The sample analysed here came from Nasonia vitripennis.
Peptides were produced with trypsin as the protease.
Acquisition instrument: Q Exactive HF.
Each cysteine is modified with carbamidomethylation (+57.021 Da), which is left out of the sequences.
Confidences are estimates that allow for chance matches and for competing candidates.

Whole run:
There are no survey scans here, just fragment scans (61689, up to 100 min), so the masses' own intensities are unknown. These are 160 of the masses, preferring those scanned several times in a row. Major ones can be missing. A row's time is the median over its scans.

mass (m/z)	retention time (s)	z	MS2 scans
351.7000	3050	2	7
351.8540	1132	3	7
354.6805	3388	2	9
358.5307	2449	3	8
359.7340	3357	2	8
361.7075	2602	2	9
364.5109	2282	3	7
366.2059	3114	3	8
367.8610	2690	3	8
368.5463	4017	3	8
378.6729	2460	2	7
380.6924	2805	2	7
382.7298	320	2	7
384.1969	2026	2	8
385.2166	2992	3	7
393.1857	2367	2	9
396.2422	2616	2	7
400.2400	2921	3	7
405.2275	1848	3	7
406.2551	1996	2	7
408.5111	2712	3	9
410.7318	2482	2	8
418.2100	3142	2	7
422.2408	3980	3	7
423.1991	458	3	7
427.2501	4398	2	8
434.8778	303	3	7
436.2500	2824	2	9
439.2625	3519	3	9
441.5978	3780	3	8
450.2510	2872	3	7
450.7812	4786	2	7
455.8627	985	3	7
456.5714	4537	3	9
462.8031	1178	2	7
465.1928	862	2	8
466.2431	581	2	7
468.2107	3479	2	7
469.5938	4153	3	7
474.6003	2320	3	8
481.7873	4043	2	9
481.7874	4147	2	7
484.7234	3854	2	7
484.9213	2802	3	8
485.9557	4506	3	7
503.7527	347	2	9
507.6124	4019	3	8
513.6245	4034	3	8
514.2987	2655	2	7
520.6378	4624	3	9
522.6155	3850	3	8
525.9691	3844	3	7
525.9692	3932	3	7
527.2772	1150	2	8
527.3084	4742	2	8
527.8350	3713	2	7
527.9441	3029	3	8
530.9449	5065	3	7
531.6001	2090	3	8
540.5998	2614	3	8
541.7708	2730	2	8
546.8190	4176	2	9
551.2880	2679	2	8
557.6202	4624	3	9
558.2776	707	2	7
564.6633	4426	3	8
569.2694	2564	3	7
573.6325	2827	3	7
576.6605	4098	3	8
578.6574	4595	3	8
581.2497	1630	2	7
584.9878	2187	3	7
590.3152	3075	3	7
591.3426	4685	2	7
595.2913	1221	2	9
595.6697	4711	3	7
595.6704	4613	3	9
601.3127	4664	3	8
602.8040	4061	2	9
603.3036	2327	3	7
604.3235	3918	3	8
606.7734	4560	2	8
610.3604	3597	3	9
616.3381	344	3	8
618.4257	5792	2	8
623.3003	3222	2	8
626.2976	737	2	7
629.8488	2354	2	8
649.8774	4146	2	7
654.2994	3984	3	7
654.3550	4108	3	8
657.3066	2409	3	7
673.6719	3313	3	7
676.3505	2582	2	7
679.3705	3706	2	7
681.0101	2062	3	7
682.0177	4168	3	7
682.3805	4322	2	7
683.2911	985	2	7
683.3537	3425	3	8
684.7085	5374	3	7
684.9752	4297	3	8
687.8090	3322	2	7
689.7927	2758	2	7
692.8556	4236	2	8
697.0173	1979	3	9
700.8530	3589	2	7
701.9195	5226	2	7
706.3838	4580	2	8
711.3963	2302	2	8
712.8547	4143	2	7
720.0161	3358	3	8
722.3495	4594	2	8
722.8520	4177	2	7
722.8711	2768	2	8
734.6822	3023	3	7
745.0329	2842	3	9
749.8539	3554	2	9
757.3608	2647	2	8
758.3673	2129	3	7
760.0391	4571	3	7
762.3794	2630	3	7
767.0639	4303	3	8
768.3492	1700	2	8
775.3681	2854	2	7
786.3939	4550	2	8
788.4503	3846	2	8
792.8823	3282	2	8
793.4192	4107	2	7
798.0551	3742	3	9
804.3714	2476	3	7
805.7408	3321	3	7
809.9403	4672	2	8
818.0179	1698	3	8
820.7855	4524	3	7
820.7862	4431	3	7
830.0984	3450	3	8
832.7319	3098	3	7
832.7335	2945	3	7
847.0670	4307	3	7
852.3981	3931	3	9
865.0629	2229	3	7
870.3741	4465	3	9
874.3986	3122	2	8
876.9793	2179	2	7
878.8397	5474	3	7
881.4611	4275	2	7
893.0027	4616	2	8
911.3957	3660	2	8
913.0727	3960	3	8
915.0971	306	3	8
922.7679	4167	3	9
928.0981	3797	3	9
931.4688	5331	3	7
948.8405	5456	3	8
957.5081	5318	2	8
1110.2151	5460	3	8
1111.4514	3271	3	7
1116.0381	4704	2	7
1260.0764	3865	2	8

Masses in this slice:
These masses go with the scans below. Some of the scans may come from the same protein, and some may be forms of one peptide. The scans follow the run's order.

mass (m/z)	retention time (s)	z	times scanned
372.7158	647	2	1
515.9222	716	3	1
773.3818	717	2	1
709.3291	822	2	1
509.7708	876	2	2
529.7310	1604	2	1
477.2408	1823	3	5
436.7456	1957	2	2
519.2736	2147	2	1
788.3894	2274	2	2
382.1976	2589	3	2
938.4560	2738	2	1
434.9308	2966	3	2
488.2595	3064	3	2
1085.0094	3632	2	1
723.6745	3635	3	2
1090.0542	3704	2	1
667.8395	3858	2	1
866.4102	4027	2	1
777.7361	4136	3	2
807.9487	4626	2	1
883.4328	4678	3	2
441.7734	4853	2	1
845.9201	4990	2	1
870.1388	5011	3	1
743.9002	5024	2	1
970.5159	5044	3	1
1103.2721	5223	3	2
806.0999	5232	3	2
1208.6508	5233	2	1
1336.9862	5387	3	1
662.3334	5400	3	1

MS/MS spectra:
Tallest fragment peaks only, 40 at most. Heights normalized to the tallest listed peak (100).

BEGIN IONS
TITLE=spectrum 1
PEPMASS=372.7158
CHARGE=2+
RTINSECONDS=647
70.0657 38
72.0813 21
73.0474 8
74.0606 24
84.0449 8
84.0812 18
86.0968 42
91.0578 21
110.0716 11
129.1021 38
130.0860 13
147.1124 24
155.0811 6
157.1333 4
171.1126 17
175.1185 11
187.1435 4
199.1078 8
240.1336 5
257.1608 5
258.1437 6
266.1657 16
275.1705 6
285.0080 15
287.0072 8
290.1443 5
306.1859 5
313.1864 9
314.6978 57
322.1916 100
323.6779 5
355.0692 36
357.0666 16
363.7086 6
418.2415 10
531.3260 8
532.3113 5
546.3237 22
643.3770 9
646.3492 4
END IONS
Peak annotations: 147.1124 (y1 +K) | 275.1705 (y2 +Q) | 546.3237 (y5 +GTI) | 643.3770 (y6 +P) | 322.1916 (y6^2+) | 199.1078 (b2 +TP) | 129.1021 (y1-H2O) | 130.0860 (y1-NH3) | 257.1608 (y2-H2O) | 258.1437 (y2-NH3) | 313.1864 (y6-H2O^2+) | 74.0606 (a1) | 171.1126 (a2) | 363.7086 (precursor-H2O^2+) | 155.0811 (PG internal) | 70.0657 (immonium P) | 84.0449 (immonium Q-NH3) | 84.0812 (immonium K-NH3) | 86.0968 (immonium L/I)
Peptide call: TPGTIQK - 99%

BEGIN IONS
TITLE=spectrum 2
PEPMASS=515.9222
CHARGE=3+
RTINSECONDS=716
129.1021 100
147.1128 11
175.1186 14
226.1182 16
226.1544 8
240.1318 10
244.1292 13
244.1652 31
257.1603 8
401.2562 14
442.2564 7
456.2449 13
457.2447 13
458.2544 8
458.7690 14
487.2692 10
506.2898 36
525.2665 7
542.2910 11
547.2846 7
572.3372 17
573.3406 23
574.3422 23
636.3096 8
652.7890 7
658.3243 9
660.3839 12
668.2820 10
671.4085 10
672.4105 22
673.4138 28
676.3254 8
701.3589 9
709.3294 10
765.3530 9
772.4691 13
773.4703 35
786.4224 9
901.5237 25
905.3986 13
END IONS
Peak annotations: 147.1128 (y1 +K) | 547.2846 (y4 +DRE) | 676.3254 (y5 +E) | 905.3986 (y7 +ND) | 652.7890 (y11^2+) | 709.3294 (y12^2+ +I) | 542.2910 (b5) | 129.1021 (y1-H2O) | 658.3243 (y5-H2O) | 525.2665 (b5-NH3)
Peptide call: KINDAVNDEDREK - 90%

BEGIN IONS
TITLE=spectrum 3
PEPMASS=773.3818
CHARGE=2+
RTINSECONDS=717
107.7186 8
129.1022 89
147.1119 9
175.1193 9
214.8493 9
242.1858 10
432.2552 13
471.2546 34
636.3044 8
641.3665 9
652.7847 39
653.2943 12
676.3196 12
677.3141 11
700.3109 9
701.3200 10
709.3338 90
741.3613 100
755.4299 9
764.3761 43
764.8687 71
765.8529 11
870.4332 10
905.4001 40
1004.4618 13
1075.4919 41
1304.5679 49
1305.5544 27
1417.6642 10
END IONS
The same neutral mass as scan 2, at another charge and at about the same time. Recurring here: scan 2's y1, y5, y7, y11^2+ and y12^2+.
Peak annotations: 147.1119 (y1 +K) | 432.2552 (y3 +RE) | 676.3196 (y5 +ED) | 905.4001 (y7 +ND) | 1004.4618 (y8 +V) | 1075.4919 (y9 +A) | 1304.5679 (y11 +ND) | 652.7847 (y11^2+) | 1417.6642 (y12 +I) | 709.3338 (y12^2+) | 242.1858 (b2 +KI) | 471.2546 (b4 +ND) | 641.3665 (b6 +AV) | 870.4332 (b8 +ND) | 129.1022 (y1-H2O) | 764.3761 (precursor-H2O^2+) | 764.8687 (precursor-NH3^2+)
Peptide call: KINDAVNDEDREK - 99%

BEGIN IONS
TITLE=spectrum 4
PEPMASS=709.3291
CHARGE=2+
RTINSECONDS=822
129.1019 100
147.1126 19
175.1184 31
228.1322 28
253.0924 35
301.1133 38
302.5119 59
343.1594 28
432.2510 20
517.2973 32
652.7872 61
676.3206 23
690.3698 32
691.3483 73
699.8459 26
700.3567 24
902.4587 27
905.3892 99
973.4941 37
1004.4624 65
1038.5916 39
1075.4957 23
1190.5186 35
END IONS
Against scan 2, the neutral mass is about 128.10 Da lighter. Shared peaks include that scan's y1, y5, y7 and y11^2+.
Peak annotations: 147.1126 (y1 +K) | 432.2510 (y3 +RE) | 676.3206 (y5 +ED) | 905.3892 (y7 +ND) | 1004.4624 (y8 +V) | 1075.4957 (y9 +A) | 1190.5186 (y10 +D) | 652.7872 (y11^2+ +N) | 228.1322 (b2 +IN) | 343.1594 (b3 +D) | 129.1019 (y1-H2O) | 301.1133 (NDA internal)
Peptide call: INDAVNDEDREK - 99%

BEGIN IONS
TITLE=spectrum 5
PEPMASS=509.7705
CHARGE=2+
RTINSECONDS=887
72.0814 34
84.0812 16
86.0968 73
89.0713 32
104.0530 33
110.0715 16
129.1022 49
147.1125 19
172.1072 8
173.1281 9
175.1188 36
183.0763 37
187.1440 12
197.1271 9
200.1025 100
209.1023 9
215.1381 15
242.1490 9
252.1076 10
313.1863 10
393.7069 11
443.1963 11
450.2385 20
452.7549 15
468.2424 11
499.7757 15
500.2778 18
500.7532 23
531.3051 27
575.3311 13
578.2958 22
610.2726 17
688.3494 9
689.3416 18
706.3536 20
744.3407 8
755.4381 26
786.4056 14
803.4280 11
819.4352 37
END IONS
Peak annotations: 147.1125 (y1 +K) | 450.2385 (y4 +GM[Oxidation]V) | 578.2958 (y5 +Q) | 706.3536 (y6 +Q) | 819.4352 (y7 +L) | 200.1025 (b2 +AQ) | 313.1863 (b3 +L) | 129.1022 (y1-H2O) | 755.4381 (y7-CH4SO) | 183.0763 (b2-NH3) | 172.1072 (a2) | 242.1490 (QL internal) | 72.0814 (immonium V) | 84.0812 (immonium K-NH3) | 86.0968 (immonium L/I) | 104.0530 (immonium M)
Peptide call: AQLQQGM[Oxidation]VK - 99%

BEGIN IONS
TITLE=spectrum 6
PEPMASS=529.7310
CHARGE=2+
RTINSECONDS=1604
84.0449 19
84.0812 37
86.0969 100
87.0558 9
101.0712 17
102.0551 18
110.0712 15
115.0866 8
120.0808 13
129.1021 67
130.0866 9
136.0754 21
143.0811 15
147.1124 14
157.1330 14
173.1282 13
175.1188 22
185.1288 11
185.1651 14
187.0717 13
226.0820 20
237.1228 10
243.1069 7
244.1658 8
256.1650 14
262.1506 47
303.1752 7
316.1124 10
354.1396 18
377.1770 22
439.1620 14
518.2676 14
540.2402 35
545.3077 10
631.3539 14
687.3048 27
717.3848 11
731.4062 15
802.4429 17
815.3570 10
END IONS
Peak annotations: 175.1188 (y1 +R) | 262.1506 (y2 +S) | 377.1770 (y3 +D) | 540.2402 (y4 +Y) | 687.3048 (y5 +F) | 226.0820 (b2-H2O) | 354.1396 (b3-H2O) | 102.0551 (a1) | 84.0449 (immonium E-H2O) | 87.0558 (immonium N) | 101.0712 (immonium Q) | 120.0808 (immonium F) | 136.0754 (immonium Y)
Peptide call: ENQFYDSR - 99%

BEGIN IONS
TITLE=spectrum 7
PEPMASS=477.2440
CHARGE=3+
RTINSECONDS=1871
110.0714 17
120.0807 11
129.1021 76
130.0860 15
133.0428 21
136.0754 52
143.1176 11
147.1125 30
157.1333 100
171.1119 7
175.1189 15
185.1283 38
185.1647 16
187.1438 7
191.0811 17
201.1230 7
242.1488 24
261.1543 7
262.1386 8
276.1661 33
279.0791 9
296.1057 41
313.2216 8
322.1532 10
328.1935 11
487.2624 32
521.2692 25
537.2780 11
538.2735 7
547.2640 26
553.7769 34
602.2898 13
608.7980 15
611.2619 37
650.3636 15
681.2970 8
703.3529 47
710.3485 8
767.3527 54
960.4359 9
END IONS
Peak annotations: 147.1125 (y1 +K) | 261.1543 (y2 +N) | 521.2692 (y4 +PY) | 681.2970 (y5 +C) | 537.2780 (b6) | 650.3636 (b7 +I) | 129.1021 (y1-H2O) | 130.0860 (y1-NH3) | 187.1438 (a2) | 242.1488 (AGI internal) | 110.0714 (immonium H) | 133.0428 (immonium C(cam)) | 136.0754 (immonium Y)
Peptide call: TIHGAGIVCPYNK - 90%

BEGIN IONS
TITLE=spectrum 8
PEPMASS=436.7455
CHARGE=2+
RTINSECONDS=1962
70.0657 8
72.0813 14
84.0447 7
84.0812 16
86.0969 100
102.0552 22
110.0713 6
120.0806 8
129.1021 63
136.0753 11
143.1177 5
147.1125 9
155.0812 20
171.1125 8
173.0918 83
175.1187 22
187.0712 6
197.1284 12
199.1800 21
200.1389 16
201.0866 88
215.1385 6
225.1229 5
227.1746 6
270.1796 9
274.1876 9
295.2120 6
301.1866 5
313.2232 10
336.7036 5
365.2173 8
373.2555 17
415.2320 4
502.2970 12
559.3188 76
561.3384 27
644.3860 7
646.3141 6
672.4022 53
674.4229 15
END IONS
Peak annotations: 175.1187 (y1 +R) | 274.1876 (y2 +V) | 373.2555 (y3 +V) | 502.2970 (y4 +E) | 559.3188 (y5 +G) | 672.4022 (y6 +L) | 336.7036 (y6^2+) | 201.0866 (b2 +AE) | 173.0918 (a2) | 143.1177 (LG-CO internal) | 171.1125 (LG internal) | 187.0712 (GE internal) | 72.0813 (immonium V) | 84.0447 (immonium E-H2O) | 86.0969 (immonium L/I) | 102.0552 (immonium E)
Peptide call: AELGEVVR - 99%
Likely also present: AKLPVFAK/2 at m/z 437.28, with 147.1125 (y1) | 200.1389 (b2) | 313.2232 (b3) | 365.2173 (y3) | 561.3384 (y5) | 674.4229 (y6)

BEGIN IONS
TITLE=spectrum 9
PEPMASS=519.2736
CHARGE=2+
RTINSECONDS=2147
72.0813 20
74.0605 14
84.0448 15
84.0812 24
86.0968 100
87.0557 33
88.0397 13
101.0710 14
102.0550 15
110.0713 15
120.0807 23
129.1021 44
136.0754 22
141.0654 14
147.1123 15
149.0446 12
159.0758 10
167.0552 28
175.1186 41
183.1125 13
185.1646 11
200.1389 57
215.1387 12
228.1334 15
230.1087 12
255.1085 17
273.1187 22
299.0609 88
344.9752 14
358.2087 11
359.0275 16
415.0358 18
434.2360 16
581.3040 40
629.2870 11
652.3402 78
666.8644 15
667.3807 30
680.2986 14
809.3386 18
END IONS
Peak annotations: 175.1186 (y1 +R) | 434.2360 (y4 +SAT) | 581.3040 (y5 +F) | 652.3402 (y6 +A) | 159.0758 (b2 +GT) | 273.1187 (b3 +N) | 141.0654 (b2-H2O) | 255.1085 (b3-H2O) | 74.0605 (immonium T) | 86.0968 (immonium L/I) | 87.0557 (immonium N) | 120.0807 (immonium F)
Peptide call: GTNIAFSATR - 99%

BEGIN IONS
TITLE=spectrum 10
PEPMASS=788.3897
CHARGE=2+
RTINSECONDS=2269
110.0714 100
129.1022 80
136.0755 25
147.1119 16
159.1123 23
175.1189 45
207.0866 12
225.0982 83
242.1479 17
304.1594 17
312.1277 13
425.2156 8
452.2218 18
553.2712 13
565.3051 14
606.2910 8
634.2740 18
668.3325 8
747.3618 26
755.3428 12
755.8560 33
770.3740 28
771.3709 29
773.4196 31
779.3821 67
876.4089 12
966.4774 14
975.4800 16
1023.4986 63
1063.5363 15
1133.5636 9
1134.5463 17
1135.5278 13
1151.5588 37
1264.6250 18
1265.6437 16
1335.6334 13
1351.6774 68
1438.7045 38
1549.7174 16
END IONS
Peak annotations: 175.1189 (y1 +R) | 452.2218 (y3 +NY) | 565.3051 (y4 +I) | 966.4774 (y7 +CQI) | 1023.4986 (y8 +G) | 1151.5588 (y9 +Q) | 1264.6250 (y10 +L) | 1351.6774 (y11 +S) | 1438.7045 (y12 +S) | 225.0982 (b2 +HS) | 312.1277 (b3 +S) | 425.2156 (b4 +L) | 553.2712 (b5 +Q) | 1134.5463 (y9-NH3) | 207.0866 (b2-H2O) | 779.3821 (precursor-H2O^2+) | 242.1479 (LQ internal) | 110.0714 (immonium H) | 136.0755 (immonium Y)
Peptide call: HSSLQGCQIINYR - 99%

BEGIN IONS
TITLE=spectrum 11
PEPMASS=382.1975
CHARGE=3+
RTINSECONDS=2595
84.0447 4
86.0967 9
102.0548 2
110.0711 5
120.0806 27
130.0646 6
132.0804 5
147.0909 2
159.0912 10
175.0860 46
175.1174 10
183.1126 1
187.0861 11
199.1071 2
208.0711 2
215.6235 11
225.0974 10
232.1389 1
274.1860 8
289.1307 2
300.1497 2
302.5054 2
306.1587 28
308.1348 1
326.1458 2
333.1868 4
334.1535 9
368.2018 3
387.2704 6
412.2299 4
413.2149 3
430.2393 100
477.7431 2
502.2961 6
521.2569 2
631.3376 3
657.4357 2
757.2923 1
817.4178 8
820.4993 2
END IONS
Peak annotations: 175.1174 (y1 +R) | 274.1860 (y2 +V) | 387.2704 (y3 +L) | 502.2961 (y4 +D) | 631.3376 (y5 +E) | 817.4178 (y6 +W) | 477.7431 (y7^2+ +H) | 521.2569 (y8^2+ +S) | 326.1458 (b3 +TSH) | 308.1348 (b3-H2O) | 84.0447 (immonium E-H2O) | 86.0967 (immonium L/I) | 102.0548 (immonium E) | 110.0711 (immonium H) | 159.0912 (immonium W)
Peptide call: TSHWEDLVR isolated at M+2 - 90%

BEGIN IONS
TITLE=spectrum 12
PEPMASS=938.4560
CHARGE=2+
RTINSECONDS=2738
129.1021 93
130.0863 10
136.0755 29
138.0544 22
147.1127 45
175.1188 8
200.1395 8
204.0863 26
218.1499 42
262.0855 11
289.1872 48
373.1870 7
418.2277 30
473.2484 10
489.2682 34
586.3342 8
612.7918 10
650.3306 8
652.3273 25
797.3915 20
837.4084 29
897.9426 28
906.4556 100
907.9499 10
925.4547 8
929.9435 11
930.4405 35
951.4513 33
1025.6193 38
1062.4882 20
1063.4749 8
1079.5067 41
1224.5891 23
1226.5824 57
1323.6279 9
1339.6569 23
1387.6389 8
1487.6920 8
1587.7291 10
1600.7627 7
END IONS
Peak annotations: 147.1127 (y1 +K) | 218.1499 (y2 +A) | 289.1872 (y3 +A) | 418.2277 (y4 +E) | 489.2682 (y5 +A) | 652.3273 (y6 +Y) | 837.4084 (y8 +GQ) | 951.4513 (y9 +N) | 1079.5067 (y10 +Q) | 1226.5824 (y11 +F) | 1339.6569 (y12 +L) | 1600.7627 (y14 +NM[Oxidation]) | 650.3306 (b5) | 797.3915 (b6 +F) | 925.4547 (b7 +Q) | 1224.5891 (b10 +NGQ) | 612.7918 (b10^2+) | 1387.6389 (b11 +Y) | 1587.7291 (b13 +AE) | 129.1021 (y1-H2O) | 130.0863 (y1-NH3) | 200.1395 (y2-H2O) | 1062.4882 (y10-NH3) | 373.1870 (b3-NH3) | 473.2484 (b4-CH4SO) | 586.3342 (b5-CH4SO) | 906.4556 (precursor-CH4SO^2+) | 929.9435 (precursor-NH3^2+) | 262.0855 (NM[Oxidation] internal) | 136.0755 (immonium Y)
Peptide call: KFNM[Oxidation]LFQNGQYAEAAK - 99%

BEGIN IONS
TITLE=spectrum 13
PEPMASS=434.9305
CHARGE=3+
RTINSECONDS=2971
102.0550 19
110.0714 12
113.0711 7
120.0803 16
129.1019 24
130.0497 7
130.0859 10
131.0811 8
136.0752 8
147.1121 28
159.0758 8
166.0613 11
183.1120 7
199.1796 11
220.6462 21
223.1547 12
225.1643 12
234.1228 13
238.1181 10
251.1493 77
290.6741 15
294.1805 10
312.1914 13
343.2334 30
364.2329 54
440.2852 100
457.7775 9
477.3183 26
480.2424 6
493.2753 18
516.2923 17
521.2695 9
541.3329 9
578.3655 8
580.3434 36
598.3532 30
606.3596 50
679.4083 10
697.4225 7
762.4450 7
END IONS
Peak annotations: 147.1121 (y1 +K) | 343.2334 (y3 +PV) | 440.2852 (y4 +P) | 220.6462 (y4^2+) | 541.3329 (y5 +T) | 598.3532 (y6 +G) | 697.4225 (y7 +V) | 251.1493 (b2 +LH) | 364.2329 (b3 +I) | 477.3183 (b4 +I) | 606.3596 (b5 +E) | 762.4450 (b7 +VG) | 129.1019 (y1-H2O) | 130.0859 (y1-NH3) | 580.3434 (y6-H2O) | 290.6741 (y6-H2O^2+) | 679.4083 (y7-H2O) | 223.1547 (a2) | 578.3655 (a5) | 131.0811 (GT-CO internal) | 159.0758 (GT internal) | 294.1805 (PPV internal) | 493.2753 (HIIE internal) | 102.0550 (immonium E) | 110.0714 (immonium H)
Peptide call: LHIIEVGTPPVK - 99%

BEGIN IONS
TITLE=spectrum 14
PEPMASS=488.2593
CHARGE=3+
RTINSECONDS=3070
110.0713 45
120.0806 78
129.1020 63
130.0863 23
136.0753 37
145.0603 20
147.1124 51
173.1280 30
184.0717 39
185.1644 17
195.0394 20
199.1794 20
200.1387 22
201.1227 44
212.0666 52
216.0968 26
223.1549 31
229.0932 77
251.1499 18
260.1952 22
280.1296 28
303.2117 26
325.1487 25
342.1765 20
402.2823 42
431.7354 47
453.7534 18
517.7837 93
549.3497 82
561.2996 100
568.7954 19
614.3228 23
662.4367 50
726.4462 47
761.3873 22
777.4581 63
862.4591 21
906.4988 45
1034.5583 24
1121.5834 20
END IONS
Peak annotations: 147.1124 (y1 +K) | 303.2117 (y2 +R) | 402.2823 (y3 +V) | 549.3497 (y4 +F) | 662.4367 (y5 +L) | 777.4581 (y6 +D) | 906.4988 (y7 +E) | 453.7534 (y7^2+) | 1034.5583 (y9 +GA) | 517.7837 (y9^2+) | 1121.5834 (y10 +S) | 561.2996 (y10^2+) | 229.0932 (b2 +NN) | 342.1765 (b3 +L) | 129.1020 (y1-H2O) | 130.0863 (y1-NH3) | 212.0666 (b2-NH3) | 325.1487 (b3-NH3) | 145.0603 (SG internal) | 173.1280 (LS-CO internal) | 201.1227 (LS internal) | 216.0968 (SGA internal) | 120.0806 (immonium F)
Peptide call: NNLSGAEDLFVRK - 99%

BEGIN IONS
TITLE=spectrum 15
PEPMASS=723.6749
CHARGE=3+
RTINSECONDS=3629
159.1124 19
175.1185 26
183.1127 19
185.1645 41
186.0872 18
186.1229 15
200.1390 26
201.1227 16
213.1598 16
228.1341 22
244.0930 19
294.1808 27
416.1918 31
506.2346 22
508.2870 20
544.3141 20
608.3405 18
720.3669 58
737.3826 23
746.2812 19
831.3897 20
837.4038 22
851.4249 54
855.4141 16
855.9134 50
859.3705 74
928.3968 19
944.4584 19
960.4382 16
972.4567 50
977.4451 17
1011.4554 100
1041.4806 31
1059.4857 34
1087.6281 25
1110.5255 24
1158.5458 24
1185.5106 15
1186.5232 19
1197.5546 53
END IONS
Peak annotations: 294.1808 (y2 +FK) | 608.3405 (y5 +NSL) | 737.3826 (y6 +E) | 851.4249 (y7 +N) | 1011.4554 (y8 +C) | 506.2346 (y8^2+) | 1110.5255 (y9 +V) | 1197.5546 (y10 +S) | 186.0872 (b2 +GQ) | 746.2812 (b6) | 859.3705 (b7 +L) | 972.4567 (b8 +I) | 1059.4857 (b9 +S) | 1158.5458 (b10 +V) | 1041.4806 (b9-H2O) | 944.4584 (a8) | 183.1127 (IS-H2O internal) | 201.1227 (IS internal) | 244.0930 (NE internal)
Peptide call: GQCDRELISVCNENSLFK - 99%

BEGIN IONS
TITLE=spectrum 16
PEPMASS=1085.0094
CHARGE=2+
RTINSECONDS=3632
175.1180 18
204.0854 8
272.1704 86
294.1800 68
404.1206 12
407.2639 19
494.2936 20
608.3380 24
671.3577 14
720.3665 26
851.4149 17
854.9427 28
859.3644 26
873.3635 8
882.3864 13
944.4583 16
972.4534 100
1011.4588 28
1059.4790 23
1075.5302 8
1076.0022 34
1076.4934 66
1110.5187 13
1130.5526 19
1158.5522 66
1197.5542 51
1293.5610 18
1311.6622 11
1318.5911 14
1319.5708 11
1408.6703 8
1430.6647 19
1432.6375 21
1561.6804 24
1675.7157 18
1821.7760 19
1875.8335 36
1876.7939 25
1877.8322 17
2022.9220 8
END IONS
The same neutral mass as scan 15, at another charge and at about the same time. Recurring here: scan 15's b9, b10, y2, y5, y7, y8, y9 and y10.
Peak annotations: 294.1800 (y2 +FK) | 407.2639 (y3 +L) | 494.2936 (y4 +S) | 608.3380 (y5 +N) | 851.4149 (y7 +NE) | 1011.4588 (y8 +C) | 1110.5187 (y9 +V) | 1197.5542 (y10 +S) | 854.9427 (y14^2+) | 859.3644 (b7) | 972.4534 (b8 +I) | 1059.4790 (b9 +S) | 1158.5522 (b10 +V) | 1318.5911 (b11 +C) | 1432.6375 (b12 +N) | 1561.6804 (b13 +E) | 1675.7157 (b14 +N) | 1875.8335 (b16 +SL) | 2022.9220 (b17 +F) | 720.3665 (y6-NH3) | 873.3635 (b15-NH3^2+) | 944.4583 (a8) | 1130.5526 (a10) | 1076.0022 (precursor-H2O^2+) | 1076.4934 (precursor-NH3^2+) | 404.1206 (QCD internal)
Peptide call: GQCDRELISVCNENSLFK - 99%

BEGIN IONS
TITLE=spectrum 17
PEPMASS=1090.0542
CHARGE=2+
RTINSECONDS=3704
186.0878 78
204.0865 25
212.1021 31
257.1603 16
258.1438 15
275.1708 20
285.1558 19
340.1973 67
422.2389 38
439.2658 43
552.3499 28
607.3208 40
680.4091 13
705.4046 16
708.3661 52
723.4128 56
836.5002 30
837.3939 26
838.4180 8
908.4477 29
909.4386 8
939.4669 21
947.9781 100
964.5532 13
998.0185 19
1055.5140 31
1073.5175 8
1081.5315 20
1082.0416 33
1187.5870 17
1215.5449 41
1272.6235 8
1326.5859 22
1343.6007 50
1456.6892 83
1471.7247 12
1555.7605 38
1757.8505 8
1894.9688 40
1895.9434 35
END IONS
Peak annotations: 275.1708 (y2 +QK) | 422.2389 (y3 +F) | 607.3208 (y5 +GQ) | 708.3661 (y6 +T) | 908.4477 (y8 +AE) | 1055.5140 (y9 +F) | 1215.5449 (y10 +C) | 1343.6007 (y11 +Q) | 1456.6892 (y12 +I) | 1555.7605 (y13 +V) | 947.9781 (y16^2+ +PNK) | 186.0878 (b2 +AN) | 285.1558 (b3 +V) | 723.4128 (b7) | 836.5002 (b8 +I) | 964.5532 (b9 +Q) | 1471.7247 (b13) | 1757.8505 (b16 +TGQ) | 258.1438 (y2-NH3) | 1326.5859 (y11-NH3) | 939.4669 (y16-NH3^2+) | 705.4046 (b7-H2O) | 257.1603 (a3) | 1081.5315 (precursor-NH3^2+) | 212.1021 (PN internal) | 340.1973 (PNK internal) | 439.2658 (VPNK internal) | 552.3499 (PNKVI internal) | 680.4091 (PNKVIQ internal) | 1082.0416 (precursor-NH3^2+ M+1)
Peptide call: ANVPNKVIQCFAETGQFQK - 99%

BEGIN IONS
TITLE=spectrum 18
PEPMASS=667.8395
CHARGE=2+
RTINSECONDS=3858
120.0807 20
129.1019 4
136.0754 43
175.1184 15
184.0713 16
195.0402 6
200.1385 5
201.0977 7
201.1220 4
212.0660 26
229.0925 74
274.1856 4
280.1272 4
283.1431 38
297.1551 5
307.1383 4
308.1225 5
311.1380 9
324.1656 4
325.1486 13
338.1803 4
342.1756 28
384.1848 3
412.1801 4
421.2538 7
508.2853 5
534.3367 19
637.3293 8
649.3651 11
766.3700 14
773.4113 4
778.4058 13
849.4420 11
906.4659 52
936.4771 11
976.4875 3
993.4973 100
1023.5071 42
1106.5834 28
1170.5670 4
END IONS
Compared with scan 14, this peptide measures about 128.09 Da lighter. Recurring here: scan 14's b2 and b3. Shifted by that mass: scan 14's y2 to 175.1184 (y1 here), y3 to 274.1856 (y2 here), y4 to 421.2538 (y3 here), y5 to 534.3367 (y4 here), y6 to 649.3651 (y5 here).
Peak annotations: 175.1184 (y1 +R) | 274.1856 (y2 +V) | 421.2538 (y3 +F) | 534.3367 (y4 +L) | 649.3651 (y5 +D) | 778.4058 (y6 +E) | 849.4420 (y7 +A) | 906.4659 (y8 +G) | 993.4973 (y9 +S) | 1106.5834 (y10 +L) | 229.0925 (b2 +NN) | 342.1756 (b3 +L) | 212.0660 (b2-NH3) | 324.1656 (b3-H2O) | 325.1486 (b3-NH3) | 412.1801 (b4-NH3) | 201.0977 (a2) | 201.1220 (LS internal) | 120.0807 (immonium F)
Peptide call: NNLSGAEDLFVR - 99%

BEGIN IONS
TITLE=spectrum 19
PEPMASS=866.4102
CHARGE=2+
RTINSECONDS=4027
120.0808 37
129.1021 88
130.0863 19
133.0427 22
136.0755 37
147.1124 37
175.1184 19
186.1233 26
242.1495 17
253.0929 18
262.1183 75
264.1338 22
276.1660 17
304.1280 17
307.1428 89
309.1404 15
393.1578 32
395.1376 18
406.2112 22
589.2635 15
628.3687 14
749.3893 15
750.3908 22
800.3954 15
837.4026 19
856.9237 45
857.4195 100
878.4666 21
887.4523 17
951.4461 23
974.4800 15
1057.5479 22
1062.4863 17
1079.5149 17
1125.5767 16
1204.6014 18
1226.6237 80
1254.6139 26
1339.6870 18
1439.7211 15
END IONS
Against scan 12, this peptide measures about 144.09 Da lighter. Shared peaks include that scan's y1, y8, y9 and y10.
Peak annotations: 147.1124 (y1 +K) | 837.4026 (y8) | 951.4461 (y9 +N) | 1079.5149 (y10 +Q) | 1339.6870 (y12 +LF) | 262.1183 (b2 +FN) | 393.1578 (b3 +M) | 129.1021 (y1-H2O) | 130.0863 (y1-NH3) | 1062.4863 (b9-H2O) | 857.4195 (precursor-H2O^2+) | 120.0808 (immonium F) | 136.0755 (immonium Y)
Peptide call: FNMLFQNGQYAEAAK - 90%

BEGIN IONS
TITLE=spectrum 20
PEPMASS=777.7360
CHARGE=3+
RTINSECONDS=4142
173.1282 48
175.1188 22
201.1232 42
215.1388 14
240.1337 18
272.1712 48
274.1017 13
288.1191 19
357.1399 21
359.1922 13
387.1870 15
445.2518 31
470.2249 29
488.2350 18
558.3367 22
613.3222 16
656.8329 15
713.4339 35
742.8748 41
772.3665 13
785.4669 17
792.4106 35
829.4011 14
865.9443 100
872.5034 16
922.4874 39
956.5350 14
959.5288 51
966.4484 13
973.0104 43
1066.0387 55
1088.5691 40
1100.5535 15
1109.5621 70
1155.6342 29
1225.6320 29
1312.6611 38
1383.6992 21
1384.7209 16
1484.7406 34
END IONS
Peak annotations: 175.1188 (y1 +R) | 445.2518 (y4 +GVN) | 558.3367 (y5 +I) | 785.4669 (y8 +GGI) | 959.5288 (y10 +SS) | 1088.5691 (y11 +E) | 1225.6320 (y12 +H) | 613.3222 (y12^2+) | 1312.6611 (y13 +S) | 656.8329 (y13^2+) | 1383.6992 (y14 +A) | 1484.7406 (y15 +T) | 742.8748 (y15^2+) | 792.4106 (y16^2+ +V) | 865.9443 (y17^2+ +F) | 922.4874 (y18^2+ +I) | 973.0104 (y19^2+ +T) | 1066.0387 (y21^2+ +GE) | 1109.5621 (y22^2+ +S) | 201.1232 (b2 +IS) | 387.1870 (b4 +GE) | 488.2350 (b5 +T) | 1100.5535 (y22-H2O^2+) | 240.1337 (b3-H2O) | 470.2249 (b5-H2O) | 173.1282 (a2) | 359.1922 (a4) | 215.1388 (TI internal) | 274.1017 (SGE internal) | 288.1191 (GET internal)
Peptide call: ISGETIFVTASHESSGGIIGVNR - 99%

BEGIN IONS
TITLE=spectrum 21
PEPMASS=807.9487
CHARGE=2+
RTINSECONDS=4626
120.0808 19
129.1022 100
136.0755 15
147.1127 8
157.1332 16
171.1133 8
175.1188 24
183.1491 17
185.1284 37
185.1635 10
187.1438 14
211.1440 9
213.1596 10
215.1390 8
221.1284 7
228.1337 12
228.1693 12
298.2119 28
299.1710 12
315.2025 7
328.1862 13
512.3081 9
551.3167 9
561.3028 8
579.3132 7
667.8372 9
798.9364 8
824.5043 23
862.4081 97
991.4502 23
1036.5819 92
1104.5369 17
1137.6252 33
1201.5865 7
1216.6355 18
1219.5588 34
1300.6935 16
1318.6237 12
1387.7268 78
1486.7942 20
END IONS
Peak annotations: 175.1188 (y1 +R) | 824.5043 (y6) | 1036.5819 (y8 +PD) | 1137.6252 (y9 +T) | 1300.6935 (y10 +Y) | 1387.7268 (y11 +S) | 1486.7942 (y12 +V) | 228.1693 (b2 +KV) | 315.2025 (b3 +S) | 579.3132 (b5 +YT) | 211.1440 (b2-NH3) | 561.3028 (b5-H2O) | 551.3167 (a5) | 798.9364 (precursor-H2O^2+) | 120.0808 (immonium F) | 136.0755 (immonium Y)
Peptide call: KVSYTPDYIFLLR - 99%
Likely also present: AILVDLEPGTMDSVR/2 at m/z 808.42, with 185.1284 (b2) | 298.2119 (b3) | 512.3081 (b5) | 862.4081 (y8) | 991.4502 (y9) | 1104.5369 (y10) | 1219.5588 (y11) | 1318.6237 (y12)

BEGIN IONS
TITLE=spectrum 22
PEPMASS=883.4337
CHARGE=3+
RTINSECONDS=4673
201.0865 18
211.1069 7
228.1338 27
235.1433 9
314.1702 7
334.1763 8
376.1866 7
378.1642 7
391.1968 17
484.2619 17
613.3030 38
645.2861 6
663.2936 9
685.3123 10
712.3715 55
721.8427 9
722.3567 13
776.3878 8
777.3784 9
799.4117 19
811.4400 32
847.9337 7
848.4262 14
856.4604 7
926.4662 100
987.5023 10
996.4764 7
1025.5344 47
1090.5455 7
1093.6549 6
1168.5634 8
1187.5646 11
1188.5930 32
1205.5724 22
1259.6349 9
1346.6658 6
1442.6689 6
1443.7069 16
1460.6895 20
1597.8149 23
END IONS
Peak annotations: 484.2619 (y4) | 613.3030 (y5 +E) | 712.3715 (y6 +V) | 811.4400 (y7 +V) | 926.4662 (y8 +D) | 1025.5344 (y9 +V) | 1188.5930 (y10 +Y) | 1259.6349 (y11 +A) | 1346.6658 (y12 +S) | 1443.7069 (y13 +P) | 722.3567 (y13^2+) | 201.0865 (b2 +EA) | 314.1702 (b3 +I) | 663.2936 (b6 +DSF) | 776.3878 (b7 +I) | 1090.5455 (b10 +KAD) | 1205.5724 (b11 +D) | 1460.6895 (b14 +PSA) | 645.2861 (b6-H2O) | 1187.5646 (b11-H2O) | 1442.6689 (b14-H2O) | 721.8427 (b14-H2O^2+) | 334.1763 (AYV internal) | 378.1642 (YVD internal)
Peptide call: EAIDSFIKADDPSAYVDVVETAHR - 99%

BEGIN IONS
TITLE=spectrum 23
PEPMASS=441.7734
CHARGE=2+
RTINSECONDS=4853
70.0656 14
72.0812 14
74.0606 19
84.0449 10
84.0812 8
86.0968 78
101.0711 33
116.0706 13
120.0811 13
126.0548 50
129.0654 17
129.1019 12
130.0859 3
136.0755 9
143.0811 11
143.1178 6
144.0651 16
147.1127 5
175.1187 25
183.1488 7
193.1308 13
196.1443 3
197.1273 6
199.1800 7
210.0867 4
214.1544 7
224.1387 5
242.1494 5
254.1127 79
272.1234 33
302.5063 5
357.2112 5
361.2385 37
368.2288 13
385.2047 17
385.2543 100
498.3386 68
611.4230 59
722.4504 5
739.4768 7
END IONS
Peak annotations: 175.1187 (y1 +R) | 385.2543 (y3 +PI) | 498.3386 (y4 +L) | 611.4230 (y5 +L) | 739.4768 (y6 +Q) | 144.0651 (b1 +[Acetyl]-T) | 272.1234 (b2 +Q) | 385.2047 (b3 +L) | 368.2288 (y3-NH3) | 722.4504 (y6-NH3) | 254.1127 (b2-H2O) | 116.0706 (a1) | 357.2112 (a3) | 214.1544 (QL-CO internal) | 242.1494 (QL internal) | 70.0656 (immonium P) | 74.0606 (immonium T) | 84.0449 (immonium Q-NH3) | 86.0968 (immonium L/I) | 101.0711 (immonium Q)
Peptide call: [Acetyl]-TQLLPIR - 99%

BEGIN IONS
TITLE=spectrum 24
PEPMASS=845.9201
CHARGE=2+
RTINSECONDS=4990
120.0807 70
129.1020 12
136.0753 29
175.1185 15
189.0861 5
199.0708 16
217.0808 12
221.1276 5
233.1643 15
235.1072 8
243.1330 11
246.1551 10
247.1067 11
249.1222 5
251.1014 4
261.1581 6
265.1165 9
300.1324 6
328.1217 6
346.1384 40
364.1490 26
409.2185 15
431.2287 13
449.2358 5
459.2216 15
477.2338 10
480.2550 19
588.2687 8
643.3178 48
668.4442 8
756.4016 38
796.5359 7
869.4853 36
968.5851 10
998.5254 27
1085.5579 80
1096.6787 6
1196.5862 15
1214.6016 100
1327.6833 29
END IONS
Peak annotations: 175.1185 (y1 +R) | 246.1551 (y2 +A) | 409.2185 (y3 +Y) | 480.2550 (y4 +A) | 643.3178 (y5 +Y) | 756.4016 (y6 +I) | 869.4853 (y7 +L) | 998.5254 (y8 +E) | 1085.5579 (y9 +S) | 1214.6016 (y10 +E) | 1327.6833 (y11 +I) | 217.0808 (b2 +ES) | 364.1490 (b3 +F) | 477.2338 (b4 +I) | 1196.5862 (y10-H2O) | 199.0708 (b2-H2O) | 346.1384 (b3-H2O) | 459.2216 (b4-H2O) | 588.2687 (b5-H2O) | 189.0861 (a2) | 449.2358 (a4) | 233.1643 (FI-CO internal) | 235.1072 (SF internal) | 243.1330 (IE internal) | 261.1581 (FI internal) | 120.0807 (immonium F) | 136.0753 (immonium Y)
Peptide call: ESFIESELIYAYAR - 99%

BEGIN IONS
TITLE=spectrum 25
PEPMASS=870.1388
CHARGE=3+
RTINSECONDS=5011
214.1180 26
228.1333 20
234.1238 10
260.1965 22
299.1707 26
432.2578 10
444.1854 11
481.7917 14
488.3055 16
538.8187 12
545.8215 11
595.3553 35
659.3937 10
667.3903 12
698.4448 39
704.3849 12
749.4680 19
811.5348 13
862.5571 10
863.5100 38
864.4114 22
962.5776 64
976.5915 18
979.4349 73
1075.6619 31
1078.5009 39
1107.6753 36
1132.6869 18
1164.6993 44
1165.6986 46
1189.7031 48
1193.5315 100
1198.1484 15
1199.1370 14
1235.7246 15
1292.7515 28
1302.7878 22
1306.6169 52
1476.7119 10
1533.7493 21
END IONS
Peak annotations: 260.1965 (y2 +IK) | 488.3055 (y4 +DI) | 704.3849 (y6 +SE) | 864.4114 (y7 +C) | 979.4349 (y8 +D) | 1078.5009 (y9 +V) | 1193.5315 (y10 +D) | 1306.6169 (y11 +L) | 1476.7119 (y13 +GL) | 1533.7493 (y14 +G) | 1198.1484 (y22^2+) | 214.1180 (b2 +VN) | 667.3903 (b6) | 863.5100 (b8 +PV) | 432.2578 (b8^2+) | 962.5776 (b9 +V) | 481.7917 (b9^2+) | 1075.6619 (b10 +I) | 1132.6869 (b11 +G) | 1189.7031 (b12 +G) | 595.3553 (b12^2+) | 1302.7878 (b13 +L) | 228.1333 (IGG internal)
Peptide call: VNPSRLPVVIGGLLDVDCSEDIIK - 99%

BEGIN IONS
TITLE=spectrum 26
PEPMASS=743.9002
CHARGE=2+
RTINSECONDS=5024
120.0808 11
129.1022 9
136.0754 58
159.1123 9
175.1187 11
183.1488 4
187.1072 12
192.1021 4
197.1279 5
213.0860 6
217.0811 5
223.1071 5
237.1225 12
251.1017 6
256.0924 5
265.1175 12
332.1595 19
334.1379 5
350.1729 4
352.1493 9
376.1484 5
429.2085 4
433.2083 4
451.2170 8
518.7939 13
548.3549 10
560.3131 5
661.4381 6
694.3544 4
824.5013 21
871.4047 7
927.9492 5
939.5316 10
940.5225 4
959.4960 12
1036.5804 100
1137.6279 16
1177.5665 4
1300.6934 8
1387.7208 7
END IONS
Relative to scan 21, the neutral mass is about 128.10 Da lighter. Recurring here: scan 21's y1, y6, y8, y9, y10 and y11. Moved by the same mass: that scan's b3 to 187.1072 (b2 here), b5 to 451.2170 (b4 here).
Peak annotations: 175.1187 (y1 +R) | 548.3549 (y4 +FLL) | 661.4381 (y5 +I) | 824.5013 (y6 +Y) | 939.5316 (y7 +D) | 1036.5804 (y8 +P) | 518.7939 (y8^2+) | 1137.6279 (y9 +T) | 1300.6934 (y10 +Y) | 1387.7208 (y11 +S) | 187.1072 (b2 +VS) | 350.1729 (b3 +Y) | 451.2170 (b4 +T) | 560.3131 (y9-H2O^2+) | 332.1595 (b3-H2O) | 433.2083 (b4-H2O) | 159.1123 (a2) | 213.0860 (PD internal) | 223.1071 (SY-CO internal) | 237.1225 (YT-CO internal) | 251.1017 (SY internal) | 265.1175 (YT internal) | 334.1379 (SYT-H2O internal) | 352.1493 (SYT internal) | 376.1484 (PDY internal) | 120.0808 (immonium F) | 136.0754 (immonium Y)
Peptide call: VSYTPDYIFLLR - 99%

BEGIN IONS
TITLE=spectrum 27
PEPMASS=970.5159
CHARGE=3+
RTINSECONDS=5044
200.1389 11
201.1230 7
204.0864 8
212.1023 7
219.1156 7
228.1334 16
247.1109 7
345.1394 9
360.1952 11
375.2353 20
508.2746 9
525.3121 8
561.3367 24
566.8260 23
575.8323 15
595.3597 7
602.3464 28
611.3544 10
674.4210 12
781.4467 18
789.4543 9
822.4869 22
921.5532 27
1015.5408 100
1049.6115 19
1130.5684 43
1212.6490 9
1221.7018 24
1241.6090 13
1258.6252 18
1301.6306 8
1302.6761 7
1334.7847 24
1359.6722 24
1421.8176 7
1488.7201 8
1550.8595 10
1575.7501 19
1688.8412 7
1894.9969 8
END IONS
Peak annotations: 375.2353 (y3 +TVR) | 561.3367 (y5 +SV) | 674.4210 (y6 +I) | 789.4543 (y7 +D) | 1015.5408 (y9 +PE) | 508.2746 (y9^2+) | 1130.5684 (y10 +D) | 1258.6252 (y11 +Q) | 1359.6722 (y12 +T) | 1488.7201 (y13 +E) | 1575.7501 (y14 +S) | 1688.8412 (y15 +L) | 595.3597 (b5) | 822.4869 (b7 +QV) | 921.5532 (b8 +V) | 1049.6115 (b9 +Q) | 525.3121 (b9^2+) | 575.8323 (b10^2+ +T) | 1221.7018 (b11 +A) | 611.3544 (b11^2+) | 1334.7847 (b12 +L) | 1421.8176 (b13 +S) | 1550.8595 (b14 +E) | 1894.9969 (b17 +TQD) | 1241.6090 (y11-NH3) | 566.8260 (b10-H2O^2+) | 602.3464 (b11-H2O^2+) | 200.1389 (QV-CO internal) | 201.1230 (LS internal) | 228.1334 (QV internal) | 345.1394 (TQD internal)
Peptide call: RPLIDQVVQTALSETQDPEDISVTVR - 99%

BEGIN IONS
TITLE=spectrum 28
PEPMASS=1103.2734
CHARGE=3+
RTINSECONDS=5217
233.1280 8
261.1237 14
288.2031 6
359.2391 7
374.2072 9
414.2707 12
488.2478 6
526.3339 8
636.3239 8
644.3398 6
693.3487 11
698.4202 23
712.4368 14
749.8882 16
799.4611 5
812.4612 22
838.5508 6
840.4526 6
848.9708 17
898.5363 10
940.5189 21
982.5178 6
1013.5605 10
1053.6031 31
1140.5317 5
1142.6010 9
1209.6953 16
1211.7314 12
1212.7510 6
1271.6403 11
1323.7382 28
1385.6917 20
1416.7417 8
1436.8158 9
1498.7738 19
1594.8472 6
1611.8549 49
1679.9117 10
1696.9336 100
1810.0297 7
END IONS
Peak annotations: 288.2031 (y2 +LR) | 359.2391 (y3 +A) | 698.4202 (y6 +PEL) | 812.4612 (y7 +N) | 940.5189 (y8 +Q) | 1053.6031 (y9 +L) | 1209.6953 (y11 +GV) | 1323.7382 (y12 +N) | 1436.8158 (y13 +I) | 1696.9336 (y15 +PY) | 848.9708 (y15^2+) | 1810.0297 (y16 +I) | 526.3339 (b5) | 712.4368 (b7 +SV) | 799.4611 (b8 +S) | 898.5363 (b9 +V) | 1013.5605 (b10 +D) | 1142.6010 (b11 +E) | 1271.6403 (b12 +E) | 636.3239 (b12^2+) | 1385.6917 (b13 +N) | 693.3487 (b13^2+) | 1498.7738 (b14 +I) | 749.8882 (b14^2+) | 1611.8549 (b15 +I) | 1679.9117 (y15-NH3) | 840.4526 (y15-NH3^2+) | 1594.8472 (b15-NH3) | 233.1280 (PY-CO internal) | 261.1237 (PY internal) | 374.2072 (IPY internal) | 488.2478 (PYIN internal) | 644.3398 (PYINGV internal)
Peptide call: KGQVLSVSVDEENIIPYINGVLQNPELALR - 99%

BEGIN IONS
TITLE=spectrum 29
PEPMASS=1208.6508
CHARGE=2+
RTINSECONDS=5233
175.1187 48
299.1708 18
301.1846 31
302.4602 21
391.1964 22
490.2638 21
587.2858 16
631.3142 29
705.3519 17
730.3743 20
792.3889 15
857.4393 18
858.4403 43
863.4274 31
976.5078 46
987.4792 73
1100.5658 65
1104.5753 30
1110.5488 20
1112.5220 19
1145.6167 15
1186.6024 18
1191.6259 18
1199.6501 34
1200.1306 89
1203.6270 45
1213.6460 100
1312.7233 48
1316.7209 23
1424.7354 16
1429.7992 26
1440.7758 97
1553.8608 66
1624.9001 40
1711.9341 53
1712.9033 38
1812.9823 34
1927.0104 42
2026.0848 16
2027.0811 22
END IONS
Peak annotations: 175.1187 (y1 +R) | 631.3142 (y5) | 730.3743 (y6 +V) | 858.4403 (y7 +Q) | 987.4792 (y8 +E) | 1100.5658 (y9 +I) | 1213.6460 (y10 +L) | 1312.7233 (y11 +V) | 1440.7758 (y12 +Q) | 1553.8608 (y13 +I) | 1624.9001 (y14 +A) | 1711.9341 (y15 +S) | 1812.9823 (y16 +T) | 1927.0104 (y17 +N) | 2026.0848 (y18 +V) | 391.1964 (b3 +KFD) | 490.2638 (b4 +V) | 705.3519 (b6 +NT) | 792.3889 (b7 +S) | 863.4274 (b8 +A) | 976.5078 (b9 +I) | 1104.5753 (b10 +Q) | 1203.6270 (b11 +V) | 1316.7209 (b12 +L) | 1429.7992 (b13 +I) | 587.2858 (b5-NH3) | 1186.6024 (b11-NH3) | 1199.6501 (precursor-H2O^2+) | 1200.1306 (precursor-NH3^2+) | 2027.0811 (y18 M+1)
Peptide call: KFDVNTSAIQVLIEQVNNLDR - 99%

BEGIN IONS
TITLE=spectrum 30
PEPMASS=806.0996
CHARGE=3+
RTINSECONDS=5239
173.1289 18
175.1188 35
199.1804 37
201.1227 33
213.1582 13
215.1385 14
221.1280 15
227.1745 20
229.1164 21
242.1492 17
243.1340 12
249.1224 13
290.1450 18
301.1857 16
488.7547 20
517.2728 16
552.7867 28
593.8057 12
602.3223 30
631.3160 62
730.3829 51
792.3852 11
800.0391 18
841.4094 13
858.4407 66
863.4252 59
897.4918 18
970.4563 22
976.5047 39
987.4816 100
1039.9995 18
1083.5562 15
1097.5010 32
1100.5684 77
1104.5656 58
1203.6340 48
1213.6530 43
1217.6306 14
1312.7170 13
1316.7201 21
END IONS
The same neutral mass as scan 29, at another charge and at about the same time. Shared peaks include that scan's y1, y5, y6, y7, y8, y9, y10 and y11.
Peak annotations: 175.1188 (y1 +R) | 290.1450 (y2 +D) | 517.2728 (y4 +NL) | 631.3160 (y5 +N) | 730.3829 (y6 +V) | 858.4407 (y7 +Q) | 987.4816 (y8 +E) | 1100.5684 (y9 +I) | 1213.6530 (y10 +L) | 1312.7170 (y11 +V) | 792.3852 (b7) | 863.4252 (b8 +A) | 976.5047 (b9 +I) | 488.7547 (b9^2+) | 1104.5656 (b10 +Q) | 552.7867 (b10^2+) | 1203.6340 (b11 +V) | 602.3223 (b11^2+) | 1316.7201 (b12 +L) | 841.4094 (y7-NH3) | 970.4563 (y8-NH3) | 593.8057 (b11-NH3^2+) | 199.1804 (LI-CO internal) | 201.1227 (LD-CO internal) | 213.1582 (VL internal) | 215.1385 (IE-CO internal) | 227.1745 (LI internal) | 229.1164 (LD internal) | 242.1492 (IQ internal) | 243.1340 (IE internal)
Peptide call: KFDVNTSAIQVLIEQVNNLDR - 99%

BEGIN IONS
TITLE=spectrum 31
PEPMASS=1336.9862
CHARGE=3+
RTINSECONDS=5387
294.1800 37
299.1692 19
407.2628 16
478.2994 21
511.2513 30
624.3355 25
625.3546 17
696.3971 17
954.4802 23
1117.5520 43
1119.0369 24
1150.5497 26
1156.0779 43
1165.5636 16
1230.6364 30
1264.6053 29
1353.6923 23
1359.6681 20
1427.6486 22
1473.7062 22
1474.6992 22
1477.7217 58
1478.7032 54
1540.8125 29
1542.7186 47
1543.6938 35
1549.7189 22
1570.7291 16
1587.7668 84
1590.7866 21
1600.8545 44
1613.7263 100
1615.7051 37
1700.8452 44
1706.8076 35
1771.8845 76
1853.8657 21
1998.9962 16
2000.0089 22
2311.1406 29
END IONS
Peak annotations: 294.1800 (y2 +FK) | 407.2628 (y3 +I) | 478.2994 (y4 +A) | 696.3971 (y6 +AF) | 954.4802 (y8 +EE) | 1117.5520 (y9 +Y) | 1230.6364 (y10 +L) | 1359.6681 (y11 +E) | 1473.7062 (y12 +N) | 1587.7668 (y13 +N) | 1700.8452 (y14 +I) | 1771.8845 (y15 +A) | 1998.9962 (y17 +NI) | 1150.5497 (b9) | 1264.6053 (b10 +N) | 1427.6486 (b11 +Y) | 1542.7186 (b12 +D) | 1613.7263 (b13 +A) | 1119.0369 (b19^2+) | 1570.7291 (y13-NH3) | 1478.7032 (y26-NH3^2+) | 1549.7189 (b13-CH4SO) | 299.1692 (IAN internal) | 511.2513 (PDIAN internal) | 624.3355 (PDIANI internal) | 1474.6992 (y12 M+1) | 2000.0089 (y17 M+1)
Peptide call: VM[Oxidation]EYINRLDNYDAPDIANIAINNELYEEAFAIFK isolated at M+1 - 98%

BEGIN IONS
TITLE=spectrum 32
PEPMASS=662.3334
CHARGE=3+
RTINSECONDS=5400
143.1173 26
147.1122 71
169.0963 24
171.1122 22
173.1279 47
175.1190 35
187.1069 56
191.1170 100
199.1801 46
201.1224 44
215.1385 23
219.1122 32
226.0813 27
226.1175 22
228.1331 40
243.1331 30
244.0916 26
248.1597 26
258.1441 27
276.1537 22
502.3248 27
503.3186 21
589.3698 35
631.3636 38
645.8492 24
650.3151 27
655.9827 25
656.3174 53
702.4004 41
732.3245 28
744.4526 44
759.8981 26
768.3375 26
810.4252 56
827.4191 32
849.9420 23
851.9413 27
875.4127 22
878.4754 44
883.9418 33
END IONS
Peak annotations: 147.1122 (y1 +K) | 276.1537 (y2 +E) | 502.3248 (y4 +LL) | 631.3636 (y5 +E) | 744.4526 (y6 +I) | 759.8981 (y13^2+) | 810.4252 (y14^2+ +T) | 883.9418 (y15^2+ +M[Oxidation]) | 219.1122 (b2 +AF) | 258.1441 (y2-H2O) | 851.9413 (y15-CH4SO^2+) | 191.1170 (a2)
Peptide call: AFM[Oxidation]TADLPNELIELLEK and a sodium ion in place of a proton (+21.982 Da), position not fixed by the fragments - 90%

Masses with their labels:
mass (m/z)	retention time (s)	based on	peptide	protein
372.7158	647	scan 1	TPGTIQK	Clathrin heavy chain (A0A7M7LK07)
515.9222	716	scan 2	KINDAVNDEDREK	PBZ-type domain-containing protein (A0A7M7LJQ6)
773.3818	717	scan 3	KINDAVNDEDREK	PBZ-type domain-containing protein (A0A7M7LJQ6)
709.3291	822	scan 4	INDAVNDEDREK	PBZ-type domain-containing protein (A0A7M7LJQ6)
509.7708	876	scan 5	AQLQQGM[Oxidation]VK	Clathrin heavy chain (A0A7M7LK07)
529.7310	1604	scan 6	ENQFYDSR	Clathrin heavy chain (A0A7M7LK07)
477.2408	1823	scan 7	TIHGAGIVCPYNK	PBZ-type domain-containing protein (A0A7M7LJQ6)
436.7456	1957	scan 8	AELGEVVR	PBZ-type domain-containing protein (A0A7M7LJQ6)
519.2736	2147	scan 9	GTNIAFSATR	PBZ-type domain-containing protein (A0A7M7LJQ6)
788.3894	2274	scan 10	HSSLQGCQIINYR	Clathrin heavy chain (A0A7M7LK07)
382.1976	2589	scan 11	TSHWEDLVR isolated at M+2	Clathrin heavy chain (A0A7M7LK07)
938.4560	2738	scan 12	KFNM[Oxidation]LFQNGQYAEAAK	Clathrin heavy chain (A0A7M7LK07)
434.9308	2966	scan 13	LHIIEVGTPPVK	Clathrin heavy chain (A0A7M7LK07)
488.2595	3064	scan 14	NNLSGAEDLFVRK	Clathrin heavy chain (A0A7M7LK07)
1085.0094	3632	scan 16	GQCDRELISVCNENSLFK	Clathrin heavy chain (A0A7M7LK07)
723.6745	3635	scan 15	GQCDRELISVCNENSLFK	Clathrin heavy chain (A0A7M7LK07)
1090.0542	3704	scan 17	ANVPNKVIQCFAETGQFQK	Clathrin heavy chain (A0A7M7LK07)
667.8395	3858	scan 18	NNLSGAEDLFVR	Clathrin heavy chain (A0A7M7LK07)
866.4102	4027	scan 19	FNMLFQNGQYAEAAK	Clathrin heavy chain (A0A7M7LK07)
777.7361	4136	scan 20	ISGETIFVTASHESSGGIIGVNR	Clathrin heavy chain (A0A7M7LK07)
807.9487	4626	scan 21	KVSYTPDYIFLLR	Clathrin heavy chain (A0A7M7LK07)
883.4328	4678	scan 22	EAIDSFIKADDPSAYVDVVETAHR	Clathrin heavy chain (A0A7M7LK07)
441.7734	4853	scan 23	[Acetyl]-TQLLPIR	Clathrin heavy chain (A0A7M7LK07)
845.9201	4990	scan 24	ESFIESELIYAYAR	Clathrin heavy chain (A0A7M7LK07)
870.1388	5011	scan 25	VNPSRLPVVIGGLLDVDCSEDIIK	Clathrin heavy chain (A0A7M7LK07)
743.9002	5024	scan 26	VSYTPDYIFLLR	Clathrin heavy chain (A0A7M7LK07)
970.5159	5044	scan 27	RPLIDQVVQTALSETQDPEDISVTVR	Clathrin heavy chain (A0A7M7LK07)
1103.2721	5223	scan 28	KGQVLSVSVDEENIIPYINGVLQNPELALR	Clathrin heavy chain (A0A7M7LK07)
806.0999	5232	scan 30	KFDVNTSAIQVLIEQVNNLDR	Clathrin heavy chain (A0A7M7LK07)
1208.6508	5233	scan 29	KFDVNTSAIQVLIEQVNNLDR	Clathrin heavy chain (A0A7M7LK07)
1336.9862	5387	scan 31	VM[Oxidation]EYINRLDNYDAPDIANIAINNELYEEAFAIFK isolated at M+1	Clathrin heavy chain (A0A7M7LK07)
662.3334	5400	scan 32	AFM[Oxidation]TADLPNELIELLEK, carrying a sodium ion in place of a proton (+21.982 Da) at an undetermined site	Clathrin heavy chain (A0A7M7LK07)

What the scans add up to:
- Scans 1, 5, 6, 10, 11, 12, 13, 14, 15, 16, 17, 18, 19, 20, 21, 22, 23, 24, 25, 26, 27, 28, 29, 30, 31 and 32: 24 peptides of Clathrin heavy chain (100114717, A0A7M7LK07). These scans cover residues 2-8, 145-157, 228-239, 298-350, 355-382, 394-400, 482-500, 507-519, 807-830, 896-903, 924-941, 968-1010, 1040-1094, 1114-1155 and 1166-1179 of its 1680 residues.
- Scans 2, 3, 4, 7, 8 and 9: 5 peptides of PBZ-type domain-containing protein (A0A7M7LJQ6). These scans cover residues 387-399, 421-433, 436-443 and 506-515 of its 521 residues.